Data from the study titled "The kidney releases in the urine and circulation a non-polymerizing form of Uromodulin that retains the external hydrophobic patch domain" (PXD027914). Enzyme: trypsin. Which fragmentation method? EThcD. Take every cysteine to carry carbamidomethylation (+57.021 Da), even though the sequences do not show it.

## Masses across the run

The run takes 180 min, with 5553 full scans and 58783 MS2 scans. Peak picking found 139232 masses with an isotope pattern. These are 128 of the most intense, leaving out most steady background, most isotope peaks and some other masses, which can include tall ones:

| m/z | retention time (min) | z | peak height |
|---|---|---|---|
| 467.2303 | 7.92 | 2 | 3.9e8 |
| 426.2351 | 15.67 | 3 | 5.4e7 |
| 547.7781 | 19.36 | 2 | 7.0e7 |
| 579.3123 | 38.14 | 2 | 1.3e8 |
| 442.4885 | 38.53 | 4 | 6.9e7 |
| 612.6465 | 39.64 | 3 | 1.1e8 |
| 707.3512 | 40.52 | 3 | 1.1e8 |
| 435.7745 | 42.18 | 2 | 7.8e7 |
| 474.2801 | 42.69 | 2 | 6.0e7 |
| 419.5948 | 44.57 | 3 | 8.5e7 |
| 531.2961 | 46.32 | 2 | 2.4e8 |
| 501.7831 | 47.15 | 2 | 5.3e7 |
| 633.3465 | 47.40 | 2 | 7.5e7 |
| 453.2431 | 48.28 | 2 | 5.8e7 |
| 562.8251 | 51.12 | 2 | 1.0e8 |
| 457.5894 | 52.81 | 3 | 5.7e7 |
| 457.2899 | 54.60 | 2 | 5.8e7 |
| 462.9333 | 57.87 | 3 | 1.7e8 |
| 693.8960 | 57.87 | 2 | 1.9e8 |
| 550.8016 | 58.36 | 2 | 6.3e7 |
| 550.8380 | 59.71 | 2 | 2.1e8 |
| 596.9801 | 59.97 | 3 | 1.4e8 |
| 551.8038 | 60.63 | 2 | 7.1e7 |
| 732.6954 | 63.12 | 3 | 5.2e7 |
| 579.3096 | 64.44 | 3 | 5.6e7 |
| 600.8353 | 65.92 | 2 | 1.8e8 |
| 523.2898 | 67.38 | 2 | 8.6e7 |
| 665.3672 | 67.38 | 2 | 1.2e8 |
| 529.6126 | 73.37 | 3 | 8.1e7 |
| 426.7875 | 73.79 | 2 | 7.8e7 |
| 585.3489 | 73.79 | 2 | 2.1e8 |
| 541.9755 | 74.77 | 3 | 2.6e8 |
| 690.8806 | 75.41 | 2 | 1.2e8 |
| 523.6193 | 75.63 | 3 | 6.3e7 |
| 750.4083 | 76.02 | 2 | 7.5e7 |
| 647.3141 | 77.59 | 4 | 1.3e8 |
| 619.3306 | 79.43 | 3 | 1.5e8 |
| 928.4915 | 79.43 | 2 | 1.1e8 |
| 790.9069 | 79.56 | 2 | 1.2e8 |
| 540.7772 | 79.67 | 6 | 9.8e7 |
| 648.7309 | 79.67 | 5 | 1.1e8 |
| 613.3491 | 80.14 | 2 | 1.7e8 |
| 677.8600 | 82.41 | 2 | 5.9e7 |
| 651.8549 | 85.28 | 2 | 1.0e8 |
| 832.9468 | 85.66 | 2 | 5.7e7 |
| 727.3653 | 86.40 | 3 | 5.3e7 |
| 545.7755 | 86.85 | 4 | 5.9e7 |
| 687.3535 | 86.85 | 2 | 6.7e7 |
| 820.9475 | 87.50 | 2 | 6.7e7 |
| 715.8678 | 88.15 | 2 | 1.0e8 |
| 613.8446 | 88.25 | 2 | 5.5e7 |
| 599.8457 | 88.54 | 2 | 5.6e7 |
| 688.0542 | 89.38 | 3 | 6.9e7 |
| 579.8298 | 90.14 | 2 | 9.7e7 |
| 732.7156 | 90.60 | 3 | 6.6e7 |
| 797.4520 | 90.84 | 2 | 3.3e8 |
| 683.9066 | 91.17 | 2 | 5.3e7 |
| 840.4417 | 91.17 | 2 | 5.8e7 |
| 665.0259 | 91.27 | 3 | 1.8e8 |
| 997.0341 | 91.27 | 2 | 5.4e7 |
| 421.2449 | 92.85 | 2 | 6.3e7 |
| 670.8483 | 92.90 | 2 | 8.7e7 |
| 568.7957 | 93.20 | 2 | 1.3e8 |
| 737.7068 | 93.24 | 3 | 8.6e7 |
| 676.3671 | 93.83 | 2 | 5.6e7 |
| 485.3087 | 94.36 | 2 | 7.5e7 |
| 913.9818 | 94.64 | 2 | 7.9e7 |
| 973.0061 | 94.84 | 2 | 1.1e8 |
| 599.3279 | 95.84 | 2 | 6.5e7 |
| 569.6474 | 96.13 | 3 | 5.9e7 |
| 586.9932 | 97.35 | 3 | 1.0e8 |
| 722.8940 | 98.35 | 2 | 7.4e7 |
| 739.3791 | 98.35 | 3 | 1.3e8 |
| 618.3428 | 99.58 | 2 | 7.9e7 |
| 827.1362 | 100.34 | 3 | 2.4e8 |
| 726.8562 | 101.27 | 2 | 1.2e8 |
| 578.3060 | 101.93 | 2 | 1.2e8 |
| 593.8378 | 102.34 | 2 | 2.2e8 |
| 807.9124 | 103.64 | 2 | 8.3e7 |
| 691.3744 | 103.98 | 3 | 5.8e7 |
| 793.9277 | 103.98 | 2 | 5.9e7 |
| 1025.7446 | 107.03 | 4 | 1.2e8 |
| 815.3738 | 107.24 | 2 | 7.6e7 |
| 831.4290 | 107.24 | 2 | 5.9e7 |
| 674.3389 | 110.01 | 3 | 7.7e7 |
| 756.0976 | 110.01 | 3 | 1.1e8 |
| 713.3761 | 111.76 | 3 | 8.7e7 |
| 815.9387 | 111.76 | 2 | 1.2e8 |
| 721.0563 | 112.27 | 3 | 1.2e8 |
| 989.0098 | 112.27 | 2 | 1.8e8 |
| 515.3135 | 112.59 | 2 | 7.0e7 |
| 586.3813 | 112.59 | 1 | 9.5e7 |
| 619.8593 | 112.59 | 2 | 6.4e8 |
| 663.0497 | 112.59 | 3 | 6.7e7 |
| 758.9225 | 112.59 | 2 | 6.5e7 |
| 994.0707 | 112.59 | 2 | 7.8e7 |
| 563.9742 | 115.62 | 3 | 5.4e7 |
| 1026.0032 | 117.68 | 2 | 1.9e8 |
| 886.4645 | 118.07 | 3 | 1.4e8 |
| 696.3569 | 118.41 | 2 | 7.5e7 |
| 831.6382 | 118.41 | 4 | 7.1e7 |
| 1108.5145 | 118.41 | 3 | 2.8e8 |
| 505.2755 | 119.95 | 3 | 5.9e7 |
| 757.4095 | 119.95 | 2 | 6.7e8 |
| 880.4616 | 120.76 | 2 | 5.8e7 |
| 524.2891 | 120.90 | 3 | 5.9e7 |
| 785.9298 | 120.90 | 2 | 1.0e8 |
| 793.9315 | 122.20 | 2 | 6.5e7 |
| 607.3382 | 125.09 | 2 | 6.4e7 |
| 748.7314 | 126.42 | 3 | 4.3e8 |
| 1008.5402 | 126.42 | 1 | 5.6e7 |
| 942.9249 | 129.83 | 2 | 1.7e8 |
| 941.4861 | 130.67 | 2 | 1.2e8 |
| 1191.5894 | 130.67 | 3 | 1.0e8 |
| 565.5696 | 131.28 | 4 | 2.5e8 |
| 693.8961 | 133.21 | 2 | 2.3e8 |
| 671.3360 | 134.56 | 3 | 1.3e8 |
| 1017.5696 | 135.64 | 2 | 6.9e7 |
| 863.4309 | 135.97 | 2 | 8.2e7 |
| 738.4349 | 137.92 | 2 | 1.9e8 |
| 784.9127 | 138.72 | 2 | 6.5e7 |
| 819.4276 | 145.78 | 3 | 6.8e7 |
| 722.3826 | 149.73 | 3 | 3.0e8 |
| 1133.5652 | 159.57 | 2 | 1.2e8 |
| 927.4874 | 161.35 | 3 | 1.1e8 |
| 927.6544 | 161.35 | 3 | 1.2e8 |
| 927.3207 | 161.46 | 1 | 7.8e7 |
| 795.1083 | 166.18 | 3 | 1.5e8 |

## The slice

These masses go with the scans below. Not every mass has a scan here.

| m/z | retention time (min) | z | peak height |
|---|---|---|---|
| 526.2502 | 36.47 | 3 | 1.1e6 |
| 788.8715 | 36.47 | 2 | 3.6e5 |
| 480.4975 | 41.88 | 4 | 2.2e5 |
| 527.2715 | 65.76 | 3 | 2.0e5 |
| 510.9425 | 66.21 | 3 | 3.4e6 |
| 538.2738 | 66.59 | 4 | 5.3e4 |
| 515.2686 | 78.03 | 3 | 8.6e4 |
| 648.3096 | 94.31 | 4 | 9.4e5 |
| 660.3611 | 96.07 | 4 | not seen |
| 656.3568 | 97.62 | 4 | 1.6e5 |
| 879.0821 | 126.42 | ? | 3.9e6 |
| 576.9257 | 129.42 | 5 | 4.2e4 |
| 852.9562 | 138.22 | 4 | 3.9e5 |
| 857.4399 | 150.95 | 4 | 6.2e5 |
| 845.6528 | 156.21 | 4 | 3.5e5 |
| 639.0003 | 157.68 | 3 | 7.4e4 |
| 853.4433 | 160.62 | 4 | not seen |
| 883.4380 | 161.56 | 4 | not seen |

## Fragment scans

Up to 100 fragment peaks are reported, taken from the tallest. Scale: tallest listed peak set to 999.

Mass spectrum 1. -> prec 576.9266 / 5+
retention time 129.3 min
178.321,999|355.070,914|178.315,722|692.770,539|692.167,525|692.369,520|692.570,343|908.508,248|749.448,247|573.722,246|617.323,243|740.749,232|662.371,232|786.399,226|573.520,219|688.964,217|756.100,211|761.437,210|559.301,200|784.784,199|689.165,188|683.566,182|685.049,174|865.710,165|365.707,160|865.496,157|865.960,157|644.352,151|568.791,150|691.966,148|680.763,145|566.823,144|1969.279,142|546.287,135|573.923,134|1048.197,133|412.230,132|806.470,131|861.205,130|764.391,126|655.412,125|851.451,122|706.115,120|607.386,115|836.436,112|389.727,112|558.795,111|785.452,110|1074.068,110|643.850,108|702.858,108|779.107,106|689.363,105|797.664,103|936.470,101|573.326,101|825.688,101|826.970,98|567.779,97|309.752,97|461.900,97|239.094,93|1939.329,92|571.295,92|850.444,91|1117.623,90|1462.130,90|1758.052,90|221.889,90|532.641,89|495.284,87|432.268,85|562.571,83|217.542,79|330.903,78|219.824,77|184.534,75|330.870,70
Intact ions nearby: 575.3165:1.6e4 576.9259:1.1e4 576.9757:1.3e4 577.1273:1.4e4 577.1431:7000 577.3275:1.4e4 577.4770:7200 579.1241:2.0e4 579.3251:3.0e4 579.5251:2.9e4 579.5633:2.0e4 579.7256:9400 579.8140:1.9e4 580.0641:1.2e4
Sequences that fit:
#1 SIGHHLKPVLIVADNGLTEGVLAELER (0.90)
Marked peaks: 365.707 is y6 2+; 412.230 is c4; 432.268 is b12 3+; 546.287 is y4; 558.795 is y10 2+; 573.326 is p-H2O 5+; 573.520 is p-NH3 5+; 573.722 is p-NH3 5+ isotope; 573.923 is p-NH3 5+ 2nd isotope; 617.323 is y5; 643.850 is y12 2+; 644.352 is y12 2+ isotope; 662.371 is c6; 740.749 is z21 3+; 749.448 is c14 2+; 779.107 is b23 3+; 784.784 is c23 3+; 806.470 is c15 2+; 865.496 is c25 3+; 908.508 is c26 3+

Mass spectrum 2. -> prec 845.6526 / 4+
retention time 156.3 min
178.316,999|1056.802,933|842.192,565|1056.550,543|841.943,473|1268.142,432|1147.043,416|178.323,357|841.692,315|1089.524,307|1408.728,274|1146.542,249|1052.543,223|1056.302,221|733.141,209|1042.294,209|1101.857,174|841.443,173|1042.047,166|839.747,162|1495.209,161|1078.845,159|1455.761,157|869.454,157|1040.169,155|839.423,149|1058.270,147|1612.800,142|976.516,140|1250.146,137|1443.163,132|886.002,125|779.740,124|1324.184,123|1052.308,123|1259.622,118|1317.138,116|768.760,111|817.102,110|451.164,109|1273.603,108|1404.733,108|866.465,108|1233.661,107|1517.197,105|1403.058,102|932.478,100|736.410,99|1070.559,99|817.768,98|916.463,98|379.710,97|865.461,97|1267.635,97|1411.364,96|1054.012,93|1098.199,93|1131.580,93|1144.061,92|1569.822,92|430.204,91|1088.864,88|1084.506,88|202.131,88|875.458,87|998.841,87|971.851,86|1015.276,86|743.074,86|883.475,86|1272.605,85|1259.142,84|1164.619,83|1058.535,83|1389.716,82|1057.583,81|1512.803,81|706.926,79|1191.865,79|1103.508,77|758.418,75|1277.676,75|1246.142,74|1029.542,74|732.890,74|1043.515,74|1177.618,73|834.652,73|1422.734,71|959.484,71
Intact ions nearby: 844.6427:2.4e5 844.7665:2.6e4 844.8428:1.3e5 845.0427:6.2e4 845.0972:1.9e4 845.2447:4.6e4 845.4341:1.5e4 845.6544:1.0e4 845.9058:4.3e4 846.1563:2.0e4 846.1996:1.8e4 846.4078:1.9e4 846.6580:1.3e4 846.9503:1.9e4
Sequences that fit:
#1 MNELQDLLDNNERWADAIKQEDPEFFAK (0.90)
Marked peaks: 202.131 is z2; 1040.169 is z26 3+; 1089.524 is c9; 1144.061 is c19 2+; 1146.542 is z19 2+; 1147.043 is z19 2+ isotope; 1272.605 is c21 2+; 1317.138 is z22 2+; 1404.733 is y12-H2O; 1422.734 is y12; 1443.163 is c24 2+; 1495.209 is z25 2+

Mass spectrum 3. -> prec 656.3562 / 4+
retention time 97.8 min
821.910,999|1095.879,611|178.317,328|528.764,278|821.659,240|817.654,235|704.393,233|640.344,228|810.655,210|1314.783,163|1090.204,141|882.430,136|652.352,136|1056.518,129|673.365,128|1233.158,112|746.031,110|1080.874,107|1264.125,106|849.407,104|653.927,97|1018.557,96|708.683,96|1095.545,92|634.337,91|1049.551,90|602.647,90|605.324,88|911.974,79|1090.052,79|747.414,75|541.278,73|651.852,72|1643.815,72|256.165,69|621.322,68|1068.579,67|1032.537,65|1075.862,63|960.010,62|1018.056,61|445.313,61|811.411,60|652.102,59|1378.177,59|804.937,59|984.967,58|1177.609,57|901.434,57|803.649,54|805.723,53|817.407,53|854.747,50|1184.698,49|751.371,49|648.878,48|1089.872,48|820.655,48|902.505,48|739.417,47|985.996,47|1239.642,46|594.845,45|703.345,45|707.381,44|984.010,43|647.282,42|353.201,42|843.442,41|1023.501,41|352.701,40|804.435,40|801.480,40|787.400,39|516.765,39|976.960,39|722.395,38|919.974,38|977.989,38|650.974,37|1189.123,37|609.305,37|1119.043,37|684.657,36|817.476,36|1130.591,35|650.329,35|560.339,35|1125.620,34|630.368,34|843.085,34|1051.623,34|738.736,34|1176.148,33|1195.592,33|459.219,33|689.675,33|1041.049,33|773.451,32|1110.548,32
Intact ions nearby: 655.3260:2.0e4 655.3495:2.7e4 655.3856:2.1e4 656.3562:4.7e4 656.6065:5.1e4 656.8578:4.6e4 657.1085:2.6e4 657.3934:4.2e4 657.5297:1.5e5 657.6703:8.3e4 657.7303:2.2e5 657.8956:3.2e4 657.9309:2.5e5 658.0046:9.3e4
Sequences that fit:
#1 KTVVDGIAHIHASFNNTIVTITDR (0.99)
Marked peaks: 352.701 is y6 2+; 445.313 is c4; 560.339 is c5; 594.845 is c11 2+; 602.647 is b17 3+; 605.324 is y5; 630.368 is c12 2+; 640.344 is b18 3+; 651.852 is p-H2O 4+; 652.102 is p-NH3 4+; 652.352 is p-NH3 4+ isotope; 673.365 is b19 3+; 704.393 is y6; 747.414 is c14 2+; 801.480 is c8; 804.435 is c15 2+; 804.937 is c15 2+ isotope; 817.476 is y7; 843.442 is z15 2+; 902.505 is z8; 911.974 is c17 2+; 919.974 is y16 2+; 960.010 is b18 2+; 1018.056 is c19 2+; 1018.557 is c19 2+ isotope; 1032.537 is z19 2+; 1051.623 is c10; 1068.579 is c20 2+; 1090.052 is z20 2+; 1130.591 is z10; 1189.123 is z22 2+; 1233.158 is c23 2+; 1239.642 is z23 2+

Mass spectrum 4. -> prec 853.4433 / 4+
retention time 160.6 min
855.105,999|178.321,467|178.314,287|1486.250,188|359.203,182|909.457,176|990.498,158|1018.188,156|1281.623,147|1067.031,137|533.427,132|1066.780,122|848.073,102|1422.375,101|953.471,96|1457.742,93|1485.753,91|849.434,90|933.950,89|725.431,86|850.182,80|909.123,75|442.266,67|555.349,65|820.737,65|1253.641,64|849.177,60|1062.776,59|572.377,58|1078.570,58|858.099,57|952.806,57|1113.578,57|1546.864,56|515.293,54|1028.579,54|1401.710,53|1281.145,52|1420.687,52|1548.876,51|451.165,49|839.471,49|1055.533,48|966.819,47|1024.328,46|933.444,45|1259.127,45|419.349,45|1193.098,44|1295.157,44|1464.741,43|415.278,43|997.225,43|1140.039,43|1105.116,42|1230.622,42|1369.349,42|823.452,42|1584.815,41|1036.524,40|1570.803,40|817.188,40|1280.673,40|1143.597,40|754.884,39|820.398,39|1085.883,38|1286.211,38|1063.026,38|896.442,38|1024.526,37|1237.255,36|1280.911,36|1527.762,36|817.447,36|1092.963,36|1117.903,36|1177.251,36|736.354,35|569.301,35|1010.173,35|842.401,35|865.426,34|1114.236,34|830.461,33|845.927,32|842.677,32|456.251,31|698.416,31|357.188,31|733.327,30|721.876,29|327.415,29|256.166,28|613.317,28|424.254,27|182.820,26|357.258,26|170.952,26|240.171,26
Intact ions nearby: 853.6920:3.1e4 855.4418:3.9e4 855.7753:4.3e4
Sequences that fit:
#1 GVVSVIMPVEDMPHDANGTPVDVVLNPLGVPSR (0.90)
Marked peaks: 256.166 is b3; 359.203 is y3; 424.254 is b5-H2O; 442.266 is b5; 515.293 is y5; 555.349 is b6; 572.377 is c6; 725.431 is y7; 754.884 is c14 2+; 823.452 is z8; 839.471 is y8; 849.177 is p-NH3 4+; 849.434 is p-NH3 4+ isotope; 909.123 is y26 3+; 909.457 is y26 3+ isotope; 933.444 is c18 2+; 933.950 is c18 2+ isotope; 952.806 is y27 3+; 990.498 is y28 3+; 1018.188 is z29 3+; 1028.579 is c10; 1143.597 is c11; 1295.157 is c25 2+; 1420.687 is z27 2+; 1485.753 is c29 2+; 1486.250 is c29 2+ isotope; 1546.864 is z15

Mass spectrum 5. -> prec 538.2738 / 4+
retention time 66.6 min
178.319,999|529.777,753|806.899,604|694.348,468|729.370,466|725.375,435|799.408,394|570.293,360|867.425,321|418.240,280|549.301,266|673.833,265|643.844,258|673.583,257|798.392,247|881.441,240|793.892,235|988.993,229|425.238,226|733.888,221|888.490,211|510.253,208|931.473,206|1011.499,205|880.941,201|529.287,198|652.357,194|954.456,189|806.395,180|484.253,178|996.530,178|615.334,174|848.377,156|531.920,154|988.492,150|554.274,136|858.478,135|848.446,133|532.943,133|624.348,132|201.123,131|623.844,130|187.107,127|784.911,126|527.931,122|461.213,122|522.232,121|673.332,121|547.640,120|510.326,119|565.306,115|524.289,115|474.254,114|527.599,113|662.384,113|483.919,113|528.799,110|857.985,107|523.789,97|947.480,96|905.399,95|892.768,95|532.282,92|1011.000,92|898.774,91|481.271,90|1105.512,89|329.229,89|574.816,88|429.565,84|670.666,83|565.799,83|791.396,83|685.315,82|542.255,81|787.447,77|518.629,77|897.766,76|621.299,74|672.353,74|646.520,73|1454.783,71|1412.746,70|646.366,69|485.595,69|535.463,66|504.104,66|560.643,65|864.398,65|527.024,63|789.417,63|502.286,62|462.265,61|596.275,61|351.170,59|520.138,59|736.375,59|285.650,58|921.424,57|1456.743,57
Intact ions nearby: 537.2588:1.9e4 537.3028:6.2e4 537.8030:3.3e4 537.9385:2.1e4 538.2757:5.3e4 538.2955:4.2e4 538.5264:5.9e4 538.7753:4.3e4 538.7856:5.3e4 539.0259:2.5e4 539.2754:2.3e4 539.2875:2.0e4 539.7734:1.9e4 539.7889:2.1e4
Sequences that fit:
#1 TGNKFERPVTVGYMYM[Oxidation]LK (0.99)
Marked peaks: 285.650 is y4 2+; 351.170 is y5 2+; 418.240 is c4; 429.565 is b12 3+; 461.213 is y7 2+; 474.254 is c8 2+; 483.919 is b13 3+; 484.253 is b13 3+ isotope; 523.789 is c9 2+; 524.289 is c9 2+ isotope; 527.599 is b14 3+; 527.931 is b14 3+ isotope; 554.274 is z4; 565.306 is c5; 565.799 is b10 2+; 570.293 is y4; 615.334 is b11 2+; 623.844 is c11 2+; 624.348 is c11 2+ isotope; 643.844 is b12 2+; 652.357 is c12 2+; 685.315 is z5; 694.348 is c6; 725.375 is b13 2+; 729.370 is z12 2+; 733.888 is c13 2+; 793.892 is z13 2+; 799.408 is c14 2+; 848.377 is z6; 864.398 is y6; 867.425 is z14 2+; 880.941 is c15 2+; 881.441 is c15 2+ isotope; 905.399 is z7; 921.424 is y7; 931.473 is z15 2+; 954.456 is c16 2+; 988.492 is z16 2+; 988.993 is z16 2+ isotope; 1011.000 is c17 2+; 1011.499 is c17 2+ isotope; 1105.512 is z9

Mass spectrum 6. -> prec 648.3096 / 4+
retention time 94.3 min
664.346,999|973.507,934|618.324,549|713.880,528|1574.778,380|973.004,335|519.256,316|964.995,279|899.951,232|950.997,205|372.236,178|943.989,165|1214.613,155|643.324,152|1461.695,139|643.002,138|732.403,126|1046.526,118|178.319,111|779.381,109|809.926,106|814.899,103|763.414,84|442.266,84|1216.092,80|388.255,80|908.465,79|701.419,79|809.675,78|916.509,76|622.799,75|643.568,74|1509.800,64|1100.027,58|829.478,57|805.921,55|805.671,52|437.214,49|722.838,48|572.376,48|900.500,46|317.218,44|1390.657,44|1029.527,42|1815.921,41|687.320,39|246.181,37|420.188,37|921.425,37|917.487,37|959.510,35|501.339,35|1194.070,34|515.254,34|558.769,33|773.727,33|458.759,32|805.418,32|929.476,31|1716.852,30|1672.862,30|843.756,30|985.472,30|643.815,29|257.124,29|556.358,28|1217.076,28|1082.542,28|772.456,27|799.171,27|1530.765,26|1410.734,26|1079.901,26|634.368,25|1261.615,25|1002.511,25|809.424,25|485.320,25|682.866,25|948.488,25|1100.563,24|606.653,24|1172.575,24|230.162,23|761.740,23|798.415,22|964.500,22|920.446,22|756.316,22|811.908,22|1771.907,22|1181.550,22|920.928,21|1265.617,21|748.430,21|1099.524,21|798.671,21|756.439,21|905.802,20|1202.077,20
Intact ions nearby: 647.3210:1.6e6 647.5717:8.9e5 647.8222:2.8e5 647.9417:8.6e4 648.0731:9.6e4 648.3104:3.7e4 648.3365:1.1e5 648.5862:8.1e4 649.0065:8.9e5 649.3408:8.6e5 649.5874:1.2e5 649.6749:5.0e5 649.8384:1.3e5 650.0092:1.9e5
Sequences that fit:
#1 ALWPHEDFIKQCQAFAEESGAR (0.60)
Marked peaks: 519.256 is y5; 643.815 is p-H2O 4+; 920.928 is z16 2+; 921.425 is z9; 1181.550 is c20 2+; 1217.076 is c21 2+

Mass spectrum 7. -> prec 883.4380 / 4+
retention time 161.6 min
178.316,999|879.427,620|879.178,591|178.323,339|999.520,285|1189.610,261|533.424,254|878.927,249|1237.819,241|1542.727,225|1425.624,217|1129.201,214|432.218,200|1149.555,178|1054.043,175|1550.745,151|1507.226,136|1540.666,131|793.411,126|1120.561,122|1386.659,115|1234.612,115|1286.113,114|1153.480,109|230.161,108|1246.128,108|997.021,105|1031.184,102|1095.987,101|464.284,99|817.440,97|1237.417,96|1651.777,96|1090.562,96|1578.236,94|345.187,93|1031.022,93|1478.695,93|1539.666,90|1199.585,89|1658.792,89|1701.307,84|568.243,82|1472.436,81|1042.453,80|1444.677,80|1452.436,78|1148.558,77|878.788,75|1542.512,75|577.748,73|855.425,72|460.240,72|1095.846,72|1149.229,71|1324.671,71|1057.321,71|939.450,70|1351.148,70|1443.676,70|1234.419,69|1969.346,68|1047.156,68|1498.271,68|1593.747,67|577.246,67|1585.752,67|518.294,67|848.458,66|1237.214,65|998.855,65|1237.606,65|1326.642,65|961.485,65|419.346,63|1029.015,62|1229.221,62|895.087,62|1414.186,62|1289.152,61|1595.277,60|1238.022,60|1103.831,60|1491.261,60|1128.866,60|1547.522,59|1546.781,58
Sequences that fit:
#1 AGAAGSSWYSSQPTGNFVVQILGTSSEANAQAFVK (0.90)
Marked peaks: 230.161 is z2; 345.187 is c5; 432.218 is c6; 464.284 is y4; 848.458 is y8; 878.927 is p-H2O 4+; 879.178 is p-NH3 4+; 879.427 is p-NH3 4+ isotope; 961.485 is z9; 997.021 is z19 2+; 1042.453 is c11; 1054.043 is z20 2+; 1090.562 is y21 2+; 1153.480 is b12; 1189.610 is y23 2+; 1234.612 is y12-H2O; 1289.152 is z25 2+; 1414.186 is z27 2+; 1425.624 is c15; 1507.226 is z28 2+; 1539.666 is c16; 1540.666 is c16 isotope; 1550.745 is z29 2+; 1593.747 is y30-NH3 2+

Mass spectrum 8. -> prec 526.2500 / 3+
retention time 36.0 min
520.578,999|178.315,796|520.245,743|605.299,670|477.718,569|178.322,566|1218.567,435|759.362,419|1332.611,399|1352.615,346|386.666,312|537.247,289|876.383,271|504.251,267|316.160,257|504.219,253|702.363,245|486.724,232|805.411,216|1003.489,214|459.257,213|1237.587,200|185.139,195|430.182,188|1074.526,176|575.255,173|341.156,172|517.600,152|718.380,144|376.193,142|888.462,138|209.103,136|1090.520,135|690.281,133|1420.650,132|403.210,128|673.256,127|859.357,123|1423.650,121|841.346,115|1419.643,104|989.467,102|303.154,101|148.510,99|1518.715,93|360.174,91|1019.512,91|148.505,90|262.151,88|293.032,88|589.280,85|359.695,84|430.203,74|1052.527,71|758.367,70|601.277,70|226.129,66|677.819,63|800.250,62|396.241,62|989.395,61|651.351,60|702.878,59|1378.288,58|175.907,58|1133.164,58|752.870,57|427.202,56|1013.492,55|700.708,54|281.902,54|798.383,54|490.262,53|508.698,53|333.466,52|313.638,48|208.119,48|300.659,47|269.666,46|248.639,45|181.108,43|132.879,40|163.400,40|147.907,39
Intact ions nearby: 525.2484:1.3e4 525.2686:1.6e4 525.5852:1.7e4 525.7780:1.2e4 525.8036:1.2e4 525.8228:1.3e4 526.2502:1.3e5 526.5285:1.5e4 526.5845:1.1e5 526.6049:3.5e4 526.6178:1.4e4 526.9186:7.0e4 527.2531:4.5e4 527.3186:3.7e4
Sequences that fit:
#1 HADYADVSLTQNSR (0.99)
Marked peaks: 181.108 is a2; 209.103 is b2; 226.129 is c2; 262.151 is y2; 303.154 is y5 2+; 341.156 is c3; 359.695 is y6 2+; 360.174 is z3; 376.193 is y3; 386.666 is b7 2+; 403.210 is y7 2+; 430.182 is b8 2+; 477.718 is b9-H2O 2+; 486.724 is b9 2+; 504.219 is c4; 504.251 is y4; 520.245 is p-H2O 3+; 520.578 is p-NH3 3+; 537.247 is b10 2+; 575.255 is c5; 589.280 is z5; 601.277 is b11 2+; 605.299 is y5; 673.256 is b6; 690.281 is c6; 702.363 is z6; 718.380 is y6; 805.411 is y7; 841.346 is b8-H2O; 859.357 is b8; 876.383 is c8; 888.462 is z8; 989.467 is c9; 1003.489 is z9; 1019.512 is y9; 1074.526 is z10; 1090.520 is c10; 1218.567 is c11; 1237.587 is z11; 1332.611 is c12; 1352.615 is z12; 1419.643 is c13; 1420.650 is c13 isotope; 1423.650 is z13

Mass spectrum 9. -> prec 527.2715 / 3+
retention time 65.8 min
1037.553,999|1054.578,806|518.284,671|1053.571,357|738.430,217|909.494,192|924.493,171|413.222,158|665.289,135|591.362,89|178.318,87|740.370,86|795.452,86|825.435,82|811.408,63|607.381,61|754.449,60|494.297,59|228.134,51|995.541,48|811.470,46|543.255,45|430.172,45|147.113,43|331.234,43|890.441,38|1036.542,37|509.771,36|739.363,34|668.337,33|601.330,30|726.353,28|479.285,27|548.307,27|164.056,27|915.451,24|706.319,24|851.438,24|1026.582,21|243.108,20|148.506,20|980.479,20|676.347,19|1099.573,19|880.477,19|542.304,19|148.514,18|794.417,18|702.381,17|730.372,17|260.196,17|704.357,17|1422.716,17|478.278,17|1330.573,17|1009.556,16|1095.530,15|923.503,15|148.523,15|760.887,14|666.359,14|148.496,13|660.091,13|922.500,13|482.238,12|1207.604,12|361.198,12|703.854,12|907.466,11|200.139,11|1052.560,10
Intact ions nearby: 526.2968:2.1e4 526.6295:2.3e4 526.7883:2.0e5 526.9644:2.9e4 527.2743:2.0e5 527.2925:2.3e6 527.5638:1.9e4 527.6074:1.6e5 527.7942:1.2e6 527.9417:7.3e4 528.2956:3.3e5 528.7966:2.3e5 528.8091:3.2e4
Sequences that fit:
#1 LDQLNEGQLAHWR (0.90)
Marked peaks: 361.198 is y2; 482.238 is z3; 601.330 is c5; 666.359 is z5; 668.337 is z11 2+; 676.347 is y11 2+; 730.372 is c6; 794.417 is z6; 851.438 is z7; 915.451 is c8; 980.479 is z8; 1095.530 is z9+H; 1099.573 is c10; 1207.604 is z10; 1422.716 is c12
Probably mixed in: QNGFLYAIK, charge 2, m/z 527.29; its peaks: 147.113 is y1; 243.108 is b2; 260.196 is y2; 331.234 is y3; 494.297 is y4; 607.381 is y5; 754.449 is y6; 811.470 is y7; 907.466 is b8

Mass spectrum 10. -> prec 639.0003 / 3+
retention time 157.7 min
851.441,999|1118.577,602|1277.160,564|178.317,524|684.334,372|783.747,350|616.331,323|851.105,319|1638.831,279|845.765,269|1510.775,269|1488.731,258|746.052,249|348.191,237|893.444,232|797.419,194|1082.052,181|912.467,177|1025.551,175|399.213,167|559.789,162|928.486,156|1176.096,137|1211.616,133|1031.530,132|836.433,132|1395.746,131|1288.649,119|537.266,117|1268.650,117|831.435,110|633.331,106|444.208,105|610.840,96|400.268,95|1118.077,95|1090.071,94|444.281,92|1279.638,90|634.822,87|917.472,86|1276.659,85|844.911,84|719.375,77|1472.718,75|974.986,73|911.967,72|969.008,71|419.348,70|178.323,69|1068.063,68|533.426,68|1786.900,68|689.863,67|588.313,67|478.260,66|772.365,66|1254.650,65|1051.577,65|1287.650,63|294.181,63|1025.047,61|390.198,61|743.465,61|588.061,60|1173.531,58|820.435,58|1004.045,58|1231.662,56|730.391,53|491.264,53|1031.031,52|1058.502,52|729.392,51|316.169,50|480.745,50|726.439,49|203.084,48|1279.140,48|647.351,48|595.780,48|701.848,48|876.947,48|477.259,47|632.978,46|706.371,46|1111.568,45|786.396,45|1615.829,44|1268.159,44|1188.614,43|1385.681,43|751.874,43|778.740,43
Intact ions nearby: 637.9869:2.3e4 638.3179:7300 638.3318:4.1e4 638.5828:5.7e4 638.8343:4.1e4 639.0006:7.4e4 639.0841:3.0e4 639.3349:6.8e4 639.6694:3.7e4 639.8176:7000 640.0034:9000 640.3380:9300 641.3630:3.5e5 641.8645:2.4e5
Sequences that fit:
#1 LLAESLVDGGYIFDQFK (0.99)
Marked peaks: 294.181 is y2; 399.213 is y6 2+; 444.281 is c4; 480.745 is y7 2+; 537.266 is y4; 684.334 is y5; 726.439 is b7; 743.465 is c7; 797.419 is y6; 844.911 is y15 2+; 893.444 is z16 2+; 1058.502 is z9; 1118.577 is b11; 1173.531 is z10; 1231.662 is b12; 1385.681 is z12; 1395.746 is c13; 1472.718 is z13; 1488.731 is y13; 1510.775 is c14; 1638.831 is c15

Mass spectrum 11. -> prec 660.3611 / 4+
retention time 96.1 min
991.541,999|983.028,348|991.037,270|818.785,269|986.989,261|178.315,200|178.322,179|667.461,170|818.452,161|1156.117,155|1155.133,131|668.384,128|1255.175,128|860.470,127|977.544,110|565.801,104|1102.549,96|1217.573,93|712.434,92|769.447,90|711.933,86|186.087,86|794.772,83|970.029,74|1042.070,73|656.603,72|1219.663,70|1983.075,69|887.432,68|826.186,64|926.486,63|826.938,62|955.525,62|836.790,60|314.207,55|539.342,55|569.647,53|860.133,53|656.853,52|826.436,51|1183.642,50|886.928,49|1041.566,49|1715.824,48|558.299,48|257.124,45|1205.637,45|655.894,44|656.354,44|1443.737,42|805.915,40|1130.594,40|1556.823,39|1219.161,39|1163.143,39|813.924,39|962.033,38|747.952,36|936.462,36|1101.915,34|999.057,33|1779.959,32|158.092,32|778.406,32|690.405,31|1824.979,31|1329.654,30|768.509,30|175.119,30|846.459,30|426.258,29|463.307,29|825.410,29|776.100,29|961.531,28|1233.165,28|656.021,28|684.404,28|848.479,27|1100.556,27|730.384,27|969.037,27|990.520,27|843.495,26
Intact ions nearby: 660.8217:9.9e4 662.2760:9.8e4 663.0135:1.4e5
Sequences that fit:
#1 NAAGQVTADVTGDLTFHGVTKPIVVK (0.99)
Marked peaks: 158.092 is a2; 186.087 is b2; 257.124 is b3; 314.207 is y9 3+; 539.342 is y10 2+; 558.299 is c6; 667.461 is z6; 711.933 is z13 2+; 712.434 is z13 2+ isotope; 730.384 is c8; 768.509 is z7; 769.447 is z14 2+; 794.772 is y23 3+; 818.452 is y24 3+; 818.785 is y24 3+ isotope; 836.790 is z25 3+; 848.479 is z16 2+; 886.928 is c18 2+; 887.432 is c18 2+ isotope; 936.462 is c19 2+; 955.525 is z18 2+; 986.989 is c20 2+; 991.037 is z19 2+; 999.057 is y19 2+; 1041.566 is z20 2+; 1042.070 is z20 2+ isotope; 1102.549 is c12; 1155.133 is z22 2+; 1163.143 is y22 2+; 1183.642 is z23 2+; 1205.637 is c24 2+; 1217.573 is c13; 1219.161 is z24 2+; 1219.663 is z24 2+ isotope; 1255.175 is c25 2+; 1329.654 is c14-H; 1715.824 is c17

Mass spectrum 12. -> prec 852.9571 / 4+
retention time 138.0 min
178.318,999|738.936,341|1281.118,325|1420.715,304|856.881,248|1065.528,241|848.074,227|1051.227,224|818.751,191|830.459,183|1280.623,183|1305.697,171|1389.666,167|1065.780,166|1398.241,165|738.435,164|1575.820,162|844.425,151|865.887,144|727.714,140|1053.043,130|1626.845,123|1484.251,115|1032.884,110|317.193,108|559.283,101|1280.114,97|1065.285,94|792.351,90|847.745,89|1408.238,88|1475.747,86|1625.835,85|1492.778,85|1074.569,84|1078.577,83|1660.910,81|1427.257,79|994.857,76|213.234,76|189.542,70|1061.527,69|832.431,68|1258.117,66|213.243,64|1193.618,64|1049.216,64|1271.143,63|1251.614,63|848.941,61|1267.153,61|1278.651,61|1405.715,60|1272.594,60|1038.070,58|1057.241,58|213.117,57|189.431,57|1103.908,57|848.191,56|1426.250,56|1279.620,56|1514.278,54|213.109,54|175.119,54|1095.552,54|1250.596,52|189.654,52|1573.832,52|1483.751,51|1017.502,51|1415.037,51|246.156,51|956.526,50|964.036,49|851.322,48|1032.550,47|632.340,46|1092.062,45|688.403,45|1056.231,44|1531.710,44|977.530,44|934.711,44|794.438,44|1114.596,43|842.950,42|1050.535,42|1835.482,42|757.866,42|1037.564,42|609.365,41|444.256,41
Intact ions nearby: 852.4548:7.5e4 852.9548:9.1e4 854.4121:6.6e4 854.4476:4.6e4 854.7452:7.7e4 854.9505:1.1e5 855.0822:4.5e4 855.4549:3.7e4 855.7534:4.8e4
Sequences that fit: unassigned

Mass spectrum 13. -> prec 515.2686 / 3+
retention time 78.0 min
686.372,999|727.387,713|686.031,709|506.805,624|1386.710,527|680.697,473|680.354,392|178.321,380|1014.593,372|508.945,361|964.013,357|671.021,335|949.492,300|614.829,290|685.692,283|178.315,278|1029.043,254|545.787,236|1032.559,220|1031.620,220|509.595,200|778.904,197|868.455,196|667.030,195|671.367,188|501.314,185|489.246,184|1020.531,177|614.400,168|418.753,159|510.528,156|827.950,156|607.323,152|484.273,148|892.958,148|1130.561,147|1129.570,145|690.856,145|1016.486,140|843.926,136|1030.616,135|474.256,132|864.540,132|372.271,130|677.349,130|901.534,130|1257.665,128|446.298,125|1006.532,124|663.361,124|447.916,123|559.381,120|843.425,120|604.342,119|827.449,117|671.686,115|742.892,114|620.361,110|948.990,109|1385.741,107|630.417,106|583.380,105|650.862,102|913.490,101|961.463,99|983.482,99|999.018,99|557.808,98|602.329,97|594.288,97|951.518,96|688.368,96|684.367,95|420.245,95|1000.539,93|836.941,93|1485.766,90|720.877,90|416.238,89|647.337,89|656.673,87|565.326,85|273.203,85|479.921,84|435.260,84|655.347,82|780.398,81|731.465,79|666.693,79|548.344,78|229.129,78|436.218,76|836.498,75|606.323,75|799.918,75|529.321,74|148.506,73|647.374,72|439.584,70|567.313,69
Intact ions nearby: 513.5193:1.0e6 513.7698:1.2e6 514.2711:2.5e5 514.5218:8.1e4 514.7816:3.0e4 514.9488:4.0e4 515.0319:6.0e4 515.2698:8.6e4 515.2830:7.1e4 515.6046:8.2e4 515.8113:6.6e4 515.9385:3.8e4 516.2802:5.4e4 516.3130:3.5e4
Sequences that fit:
#1 SDLNFMPPPLKER (0.99)
Marked peaks: 416.238 is z3; 418.753 is y7 2+; 447.916 is y11 3+; 484.273 is y8 2+; 509.595 is p-NH3 3+; 529.321 is z4; 557.808 is y9 2+; 594.288 is c5; 614.829 is y10 2+; 663.361 is z11 2+; 671.367 is y11 2+; 720.877 is z12 2+; 836.498 is y7; 951.518 is z8; 1016.486 is c9; 1129.570 is c10; 1257.665 is c11; 1386.710 is c12

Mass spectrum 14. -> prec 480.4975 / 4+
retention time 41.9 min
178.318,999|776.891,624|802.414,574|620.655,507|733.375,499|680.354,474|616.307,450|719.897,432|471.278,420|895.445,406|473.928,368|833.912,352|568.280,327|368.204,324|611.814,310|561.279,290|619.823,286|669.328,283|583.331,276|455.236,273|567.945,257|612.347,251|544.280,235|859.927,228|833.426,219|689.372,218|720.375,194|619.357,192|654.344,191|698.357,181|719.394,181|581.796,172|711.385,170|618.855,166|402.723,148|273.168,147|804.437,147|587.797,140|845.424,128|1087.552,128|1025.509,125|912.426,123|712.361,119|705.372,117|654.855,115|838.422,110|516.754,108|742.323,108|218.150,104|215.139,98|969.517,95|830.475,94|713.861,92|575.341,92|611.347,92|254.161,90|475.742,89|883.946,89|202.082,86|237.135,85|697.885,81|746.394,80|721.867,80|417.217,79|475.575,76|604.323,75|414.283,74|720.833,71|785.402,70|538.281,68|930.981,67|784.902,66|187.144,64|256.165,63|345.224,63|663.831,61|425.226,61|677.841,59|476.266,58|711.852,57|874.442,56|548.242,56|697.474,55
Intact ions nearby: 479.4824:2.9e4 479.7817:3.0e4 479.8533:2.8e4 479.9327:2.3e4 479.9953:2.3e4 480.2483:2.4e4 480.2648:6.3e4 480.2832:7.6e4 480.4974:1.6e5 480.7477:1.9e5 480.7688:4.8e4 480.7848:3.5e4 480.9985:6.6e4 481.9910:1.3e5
Sequences that fit:
#1 HVNSKDFLESGKFPDAK (0.99)
Marked peaks: 202.082 is internal-NS; 218.150 is y2; 237.135 is b2; 254.161 is c2; 368.204 is c3; 417.217 is z8 2+; 425.226 is y8 2+; 455.236 is c4; 538.281 is z10 2+; 544.280 is c9 2+; 561.279 is z5; 567.945 is b15 3+; 568.280 is b15 3+ isotope; 583.331 is c5; 587.797 is c10 2+; 611.814 is z11 2+; 616.307 is c11 2+; 619.823 is y11 2+; 669.328 is z12 2+; 680.354 is c12 2+; 689.372 is z6; 698.357 is c6; 733.375 is z13 2+; 746.394 is z7; 776.891 is z14 2+; 784.902 is y14 2+; 785.402 is y14 2+ isotope; 802.414 is c14 2+; 833.426 is z8; 833.912 is z15 2+; 845.424 is c7; 859.927 is c15 2+; 895.445 is c16 2+; 1087.552 is c9

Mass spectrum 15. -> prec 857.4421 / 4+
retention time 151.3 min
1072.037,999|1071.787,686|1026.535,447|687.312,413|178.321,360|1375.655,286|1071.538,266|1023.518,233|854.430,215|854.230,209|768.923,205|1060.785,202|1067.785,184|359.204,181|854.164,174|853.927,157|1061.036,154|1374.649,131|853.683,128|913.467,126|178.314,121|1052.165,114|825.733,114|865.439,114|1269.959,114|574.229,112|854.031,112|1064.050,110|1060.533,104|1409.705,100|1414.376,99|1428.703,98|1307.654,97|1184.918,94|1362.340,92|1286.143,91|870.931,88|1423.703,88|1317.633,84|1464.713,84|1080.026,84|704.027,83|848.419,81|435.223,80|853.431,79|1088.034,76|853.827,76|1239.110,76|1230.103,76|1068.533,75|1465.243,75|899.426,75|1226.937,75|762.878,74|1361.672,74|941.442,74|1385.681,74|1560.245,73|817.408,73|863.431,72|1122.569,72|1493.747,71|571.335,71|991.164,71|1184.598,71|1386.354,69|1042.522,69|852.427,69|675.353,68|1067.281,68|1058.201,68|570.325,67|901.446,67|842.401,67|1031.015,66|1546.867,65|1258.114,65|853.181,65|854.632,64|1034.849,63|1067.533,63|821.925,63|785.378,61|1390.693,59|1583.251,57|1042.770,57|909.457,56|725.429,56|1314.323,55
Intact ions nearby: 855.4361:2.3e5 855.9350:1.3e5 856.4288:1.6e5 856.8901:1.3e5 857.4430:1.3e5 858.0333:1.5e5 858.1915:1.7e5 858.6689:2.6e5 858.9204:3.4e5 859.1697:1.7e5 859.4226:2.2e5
Against scan 4, the neutral mass is about 16.00 Da heavier. The peaks in common include scan 4's y3, y7 and z15. Moved by the same mass, divided by the ion's charge: that scan's c14 2+ to 762.878, c18 2+ to 941.442, c29 2+ to 1493.747, z27 2+ to 1428.703, z29 3+ to 1023.518.
Sequences that fit:
#1 GVVSVIM[Oxidation]PVEDMPHDANGTPVDVVLNPLGVPSR (0.65)
#2 GVVSVIMPVEDM[Oxidation]PHDANGTPVDVVLNPLGVPSR (0.25)
Marked peaks (first sequence): 359.204 is y3; 725.429 is y7; 762.878 is c14 2+; 853.181 is p-NH3 4+; 853.431 is p-NH3 4+ isotope; 853.683 is p-NH3 4+ 2nd isotope; 853.927 is p-NH3 4+ 3rd isotope; 941.442 is c18 2+; 1023.518 is z29 3+; 1286.143 is b25-NH3 2+; 1428.703 is z27 2+; 1465.243 is c28 2+; 1493.747 is c29 2+; 1546.867 is z15

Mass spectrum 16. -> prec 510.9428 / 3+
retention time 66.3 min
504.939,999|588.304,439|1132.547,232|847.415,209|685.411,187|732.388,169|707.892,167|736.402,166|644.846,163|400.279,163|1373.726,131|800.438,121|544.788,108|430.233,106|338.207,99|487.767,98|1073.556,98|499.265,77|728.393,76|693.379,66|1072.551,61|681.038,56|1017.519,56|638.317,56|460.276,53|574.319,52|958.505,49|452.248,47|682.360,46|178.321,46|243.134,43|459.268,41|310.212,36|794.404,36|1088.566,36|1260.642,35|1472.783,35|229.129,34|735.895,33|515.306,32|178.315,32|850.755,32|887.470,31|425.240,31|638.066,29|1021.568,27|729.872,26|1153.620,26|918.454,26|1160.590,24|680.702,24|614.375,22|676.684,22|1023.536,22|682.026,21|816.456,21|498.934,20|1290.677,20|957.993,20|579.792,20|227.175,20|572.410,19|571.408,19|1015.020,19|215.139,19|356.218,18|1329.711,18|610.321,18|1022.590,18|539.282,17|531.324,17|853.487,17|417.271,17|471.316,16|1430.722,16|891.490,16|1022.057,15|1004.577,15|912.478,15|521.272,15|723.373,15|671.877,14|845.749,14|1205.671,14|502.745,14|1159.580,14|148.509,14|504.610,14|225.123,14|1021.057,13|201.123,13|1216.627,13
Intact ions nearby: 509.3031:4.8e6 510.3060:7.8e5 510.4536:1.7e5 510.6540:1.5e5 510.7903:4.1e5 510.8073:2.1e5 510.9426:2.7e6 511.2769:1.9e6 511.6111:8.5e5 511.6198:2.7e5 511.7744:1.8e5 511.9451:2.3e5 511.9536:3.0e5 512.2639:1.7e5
Sequences that fit:
#1 ELISNASDAVDKLR (0.99)
Marked peaks: 201.123 is internal-IS; 215.139 is a2; 225.123 is b2-H2O; 227.175 is internal-LI; 243.134 is b2; 338.207 is b3-H2O; 356.218 is b3; 400.279 is z3; 425.240 is b4-H2O; 430.233 is y12 3+; 452.248 is y8 2+; 459.268 is c4-H; 460.276 is c4; 487.767 is y9 2+; 504.939 is p-H2O 3+; 515.306 is z4; 531.324 is y4; 539.282 is b5-H2O; 544.788 is y10 2+; 574.319 is c5; 579.792 is y11-NH3 2+; 588.304 is y11 2+; 610.321 is b6-H2O; 614.375 is z5; 644.846 is y12 2+; 685.411 is z6; 693.379 is z13 2+; 732.388 is c7; 800.438 is z7; 816.456 is y7; 847.415 is c8; 887.470 is z8; 918.454 is c9; 958.505 is z9; 1017.519 is c10; 1072.551 is z10; 1073.556 is z10+H; 1088.566 is y10; 1132.547 is c11; 1159.580 is z11; 1160.590 is z11+H; 1260.642 is c12; 1373.726 is c13

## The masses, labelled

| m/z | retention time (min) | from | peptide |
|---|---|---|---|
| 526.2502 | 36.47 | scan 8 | HADYADVSLTQNSR |
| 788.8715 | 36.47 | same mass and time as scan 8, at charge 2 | HADYADVSLTQNSR |
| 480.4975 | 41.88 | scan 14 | HVNSKDFLESGKFPDAK |
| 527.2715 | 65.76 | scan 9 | LDQLNEGQLAHWR |
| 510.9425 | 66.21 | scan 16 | ELISNASDAVDKLR |
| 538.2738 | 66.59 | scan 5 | TGNKFERPVTVGYMYM[Oxidation]LK |
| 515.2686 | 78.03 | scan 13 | SDLNFMPPPLKER |
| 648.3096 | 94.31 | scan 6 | ALWPHEDFIKQCQAFAEESGAR (uncertain) |
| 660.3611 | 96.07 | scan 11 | NAAGQVTADVTGDLTFHGVTKPIVVK |
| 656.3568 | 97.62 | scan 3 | KTVVDGIAHIHASFNNTIVTITDR |
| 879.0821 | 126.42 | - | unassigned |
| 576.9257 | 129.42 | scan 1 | SIGHHLKPVLIVADNGLTEGVLAELER |
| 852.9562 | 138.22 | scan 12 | unassigned |
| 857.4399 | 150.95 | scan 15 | GVVSVIM[Oxidation]PVEDMPHDANGTPVDVVLNPLGVPSR (site uncertain) |
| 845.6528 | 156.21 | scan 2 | MNELQDLLDNNERWADAIKQEDPEFFAK |
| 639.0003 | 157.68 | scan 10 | LLAESLVDGGYIFDQFK |
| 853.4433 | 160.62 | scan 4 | GVVSVIMPVEDMPHDANGTPVDVVLNPLGVPSR |
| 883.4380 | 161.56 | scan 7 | AGAAGSSWYSSQPTGNFVVQILGTSSEANAQAFVK |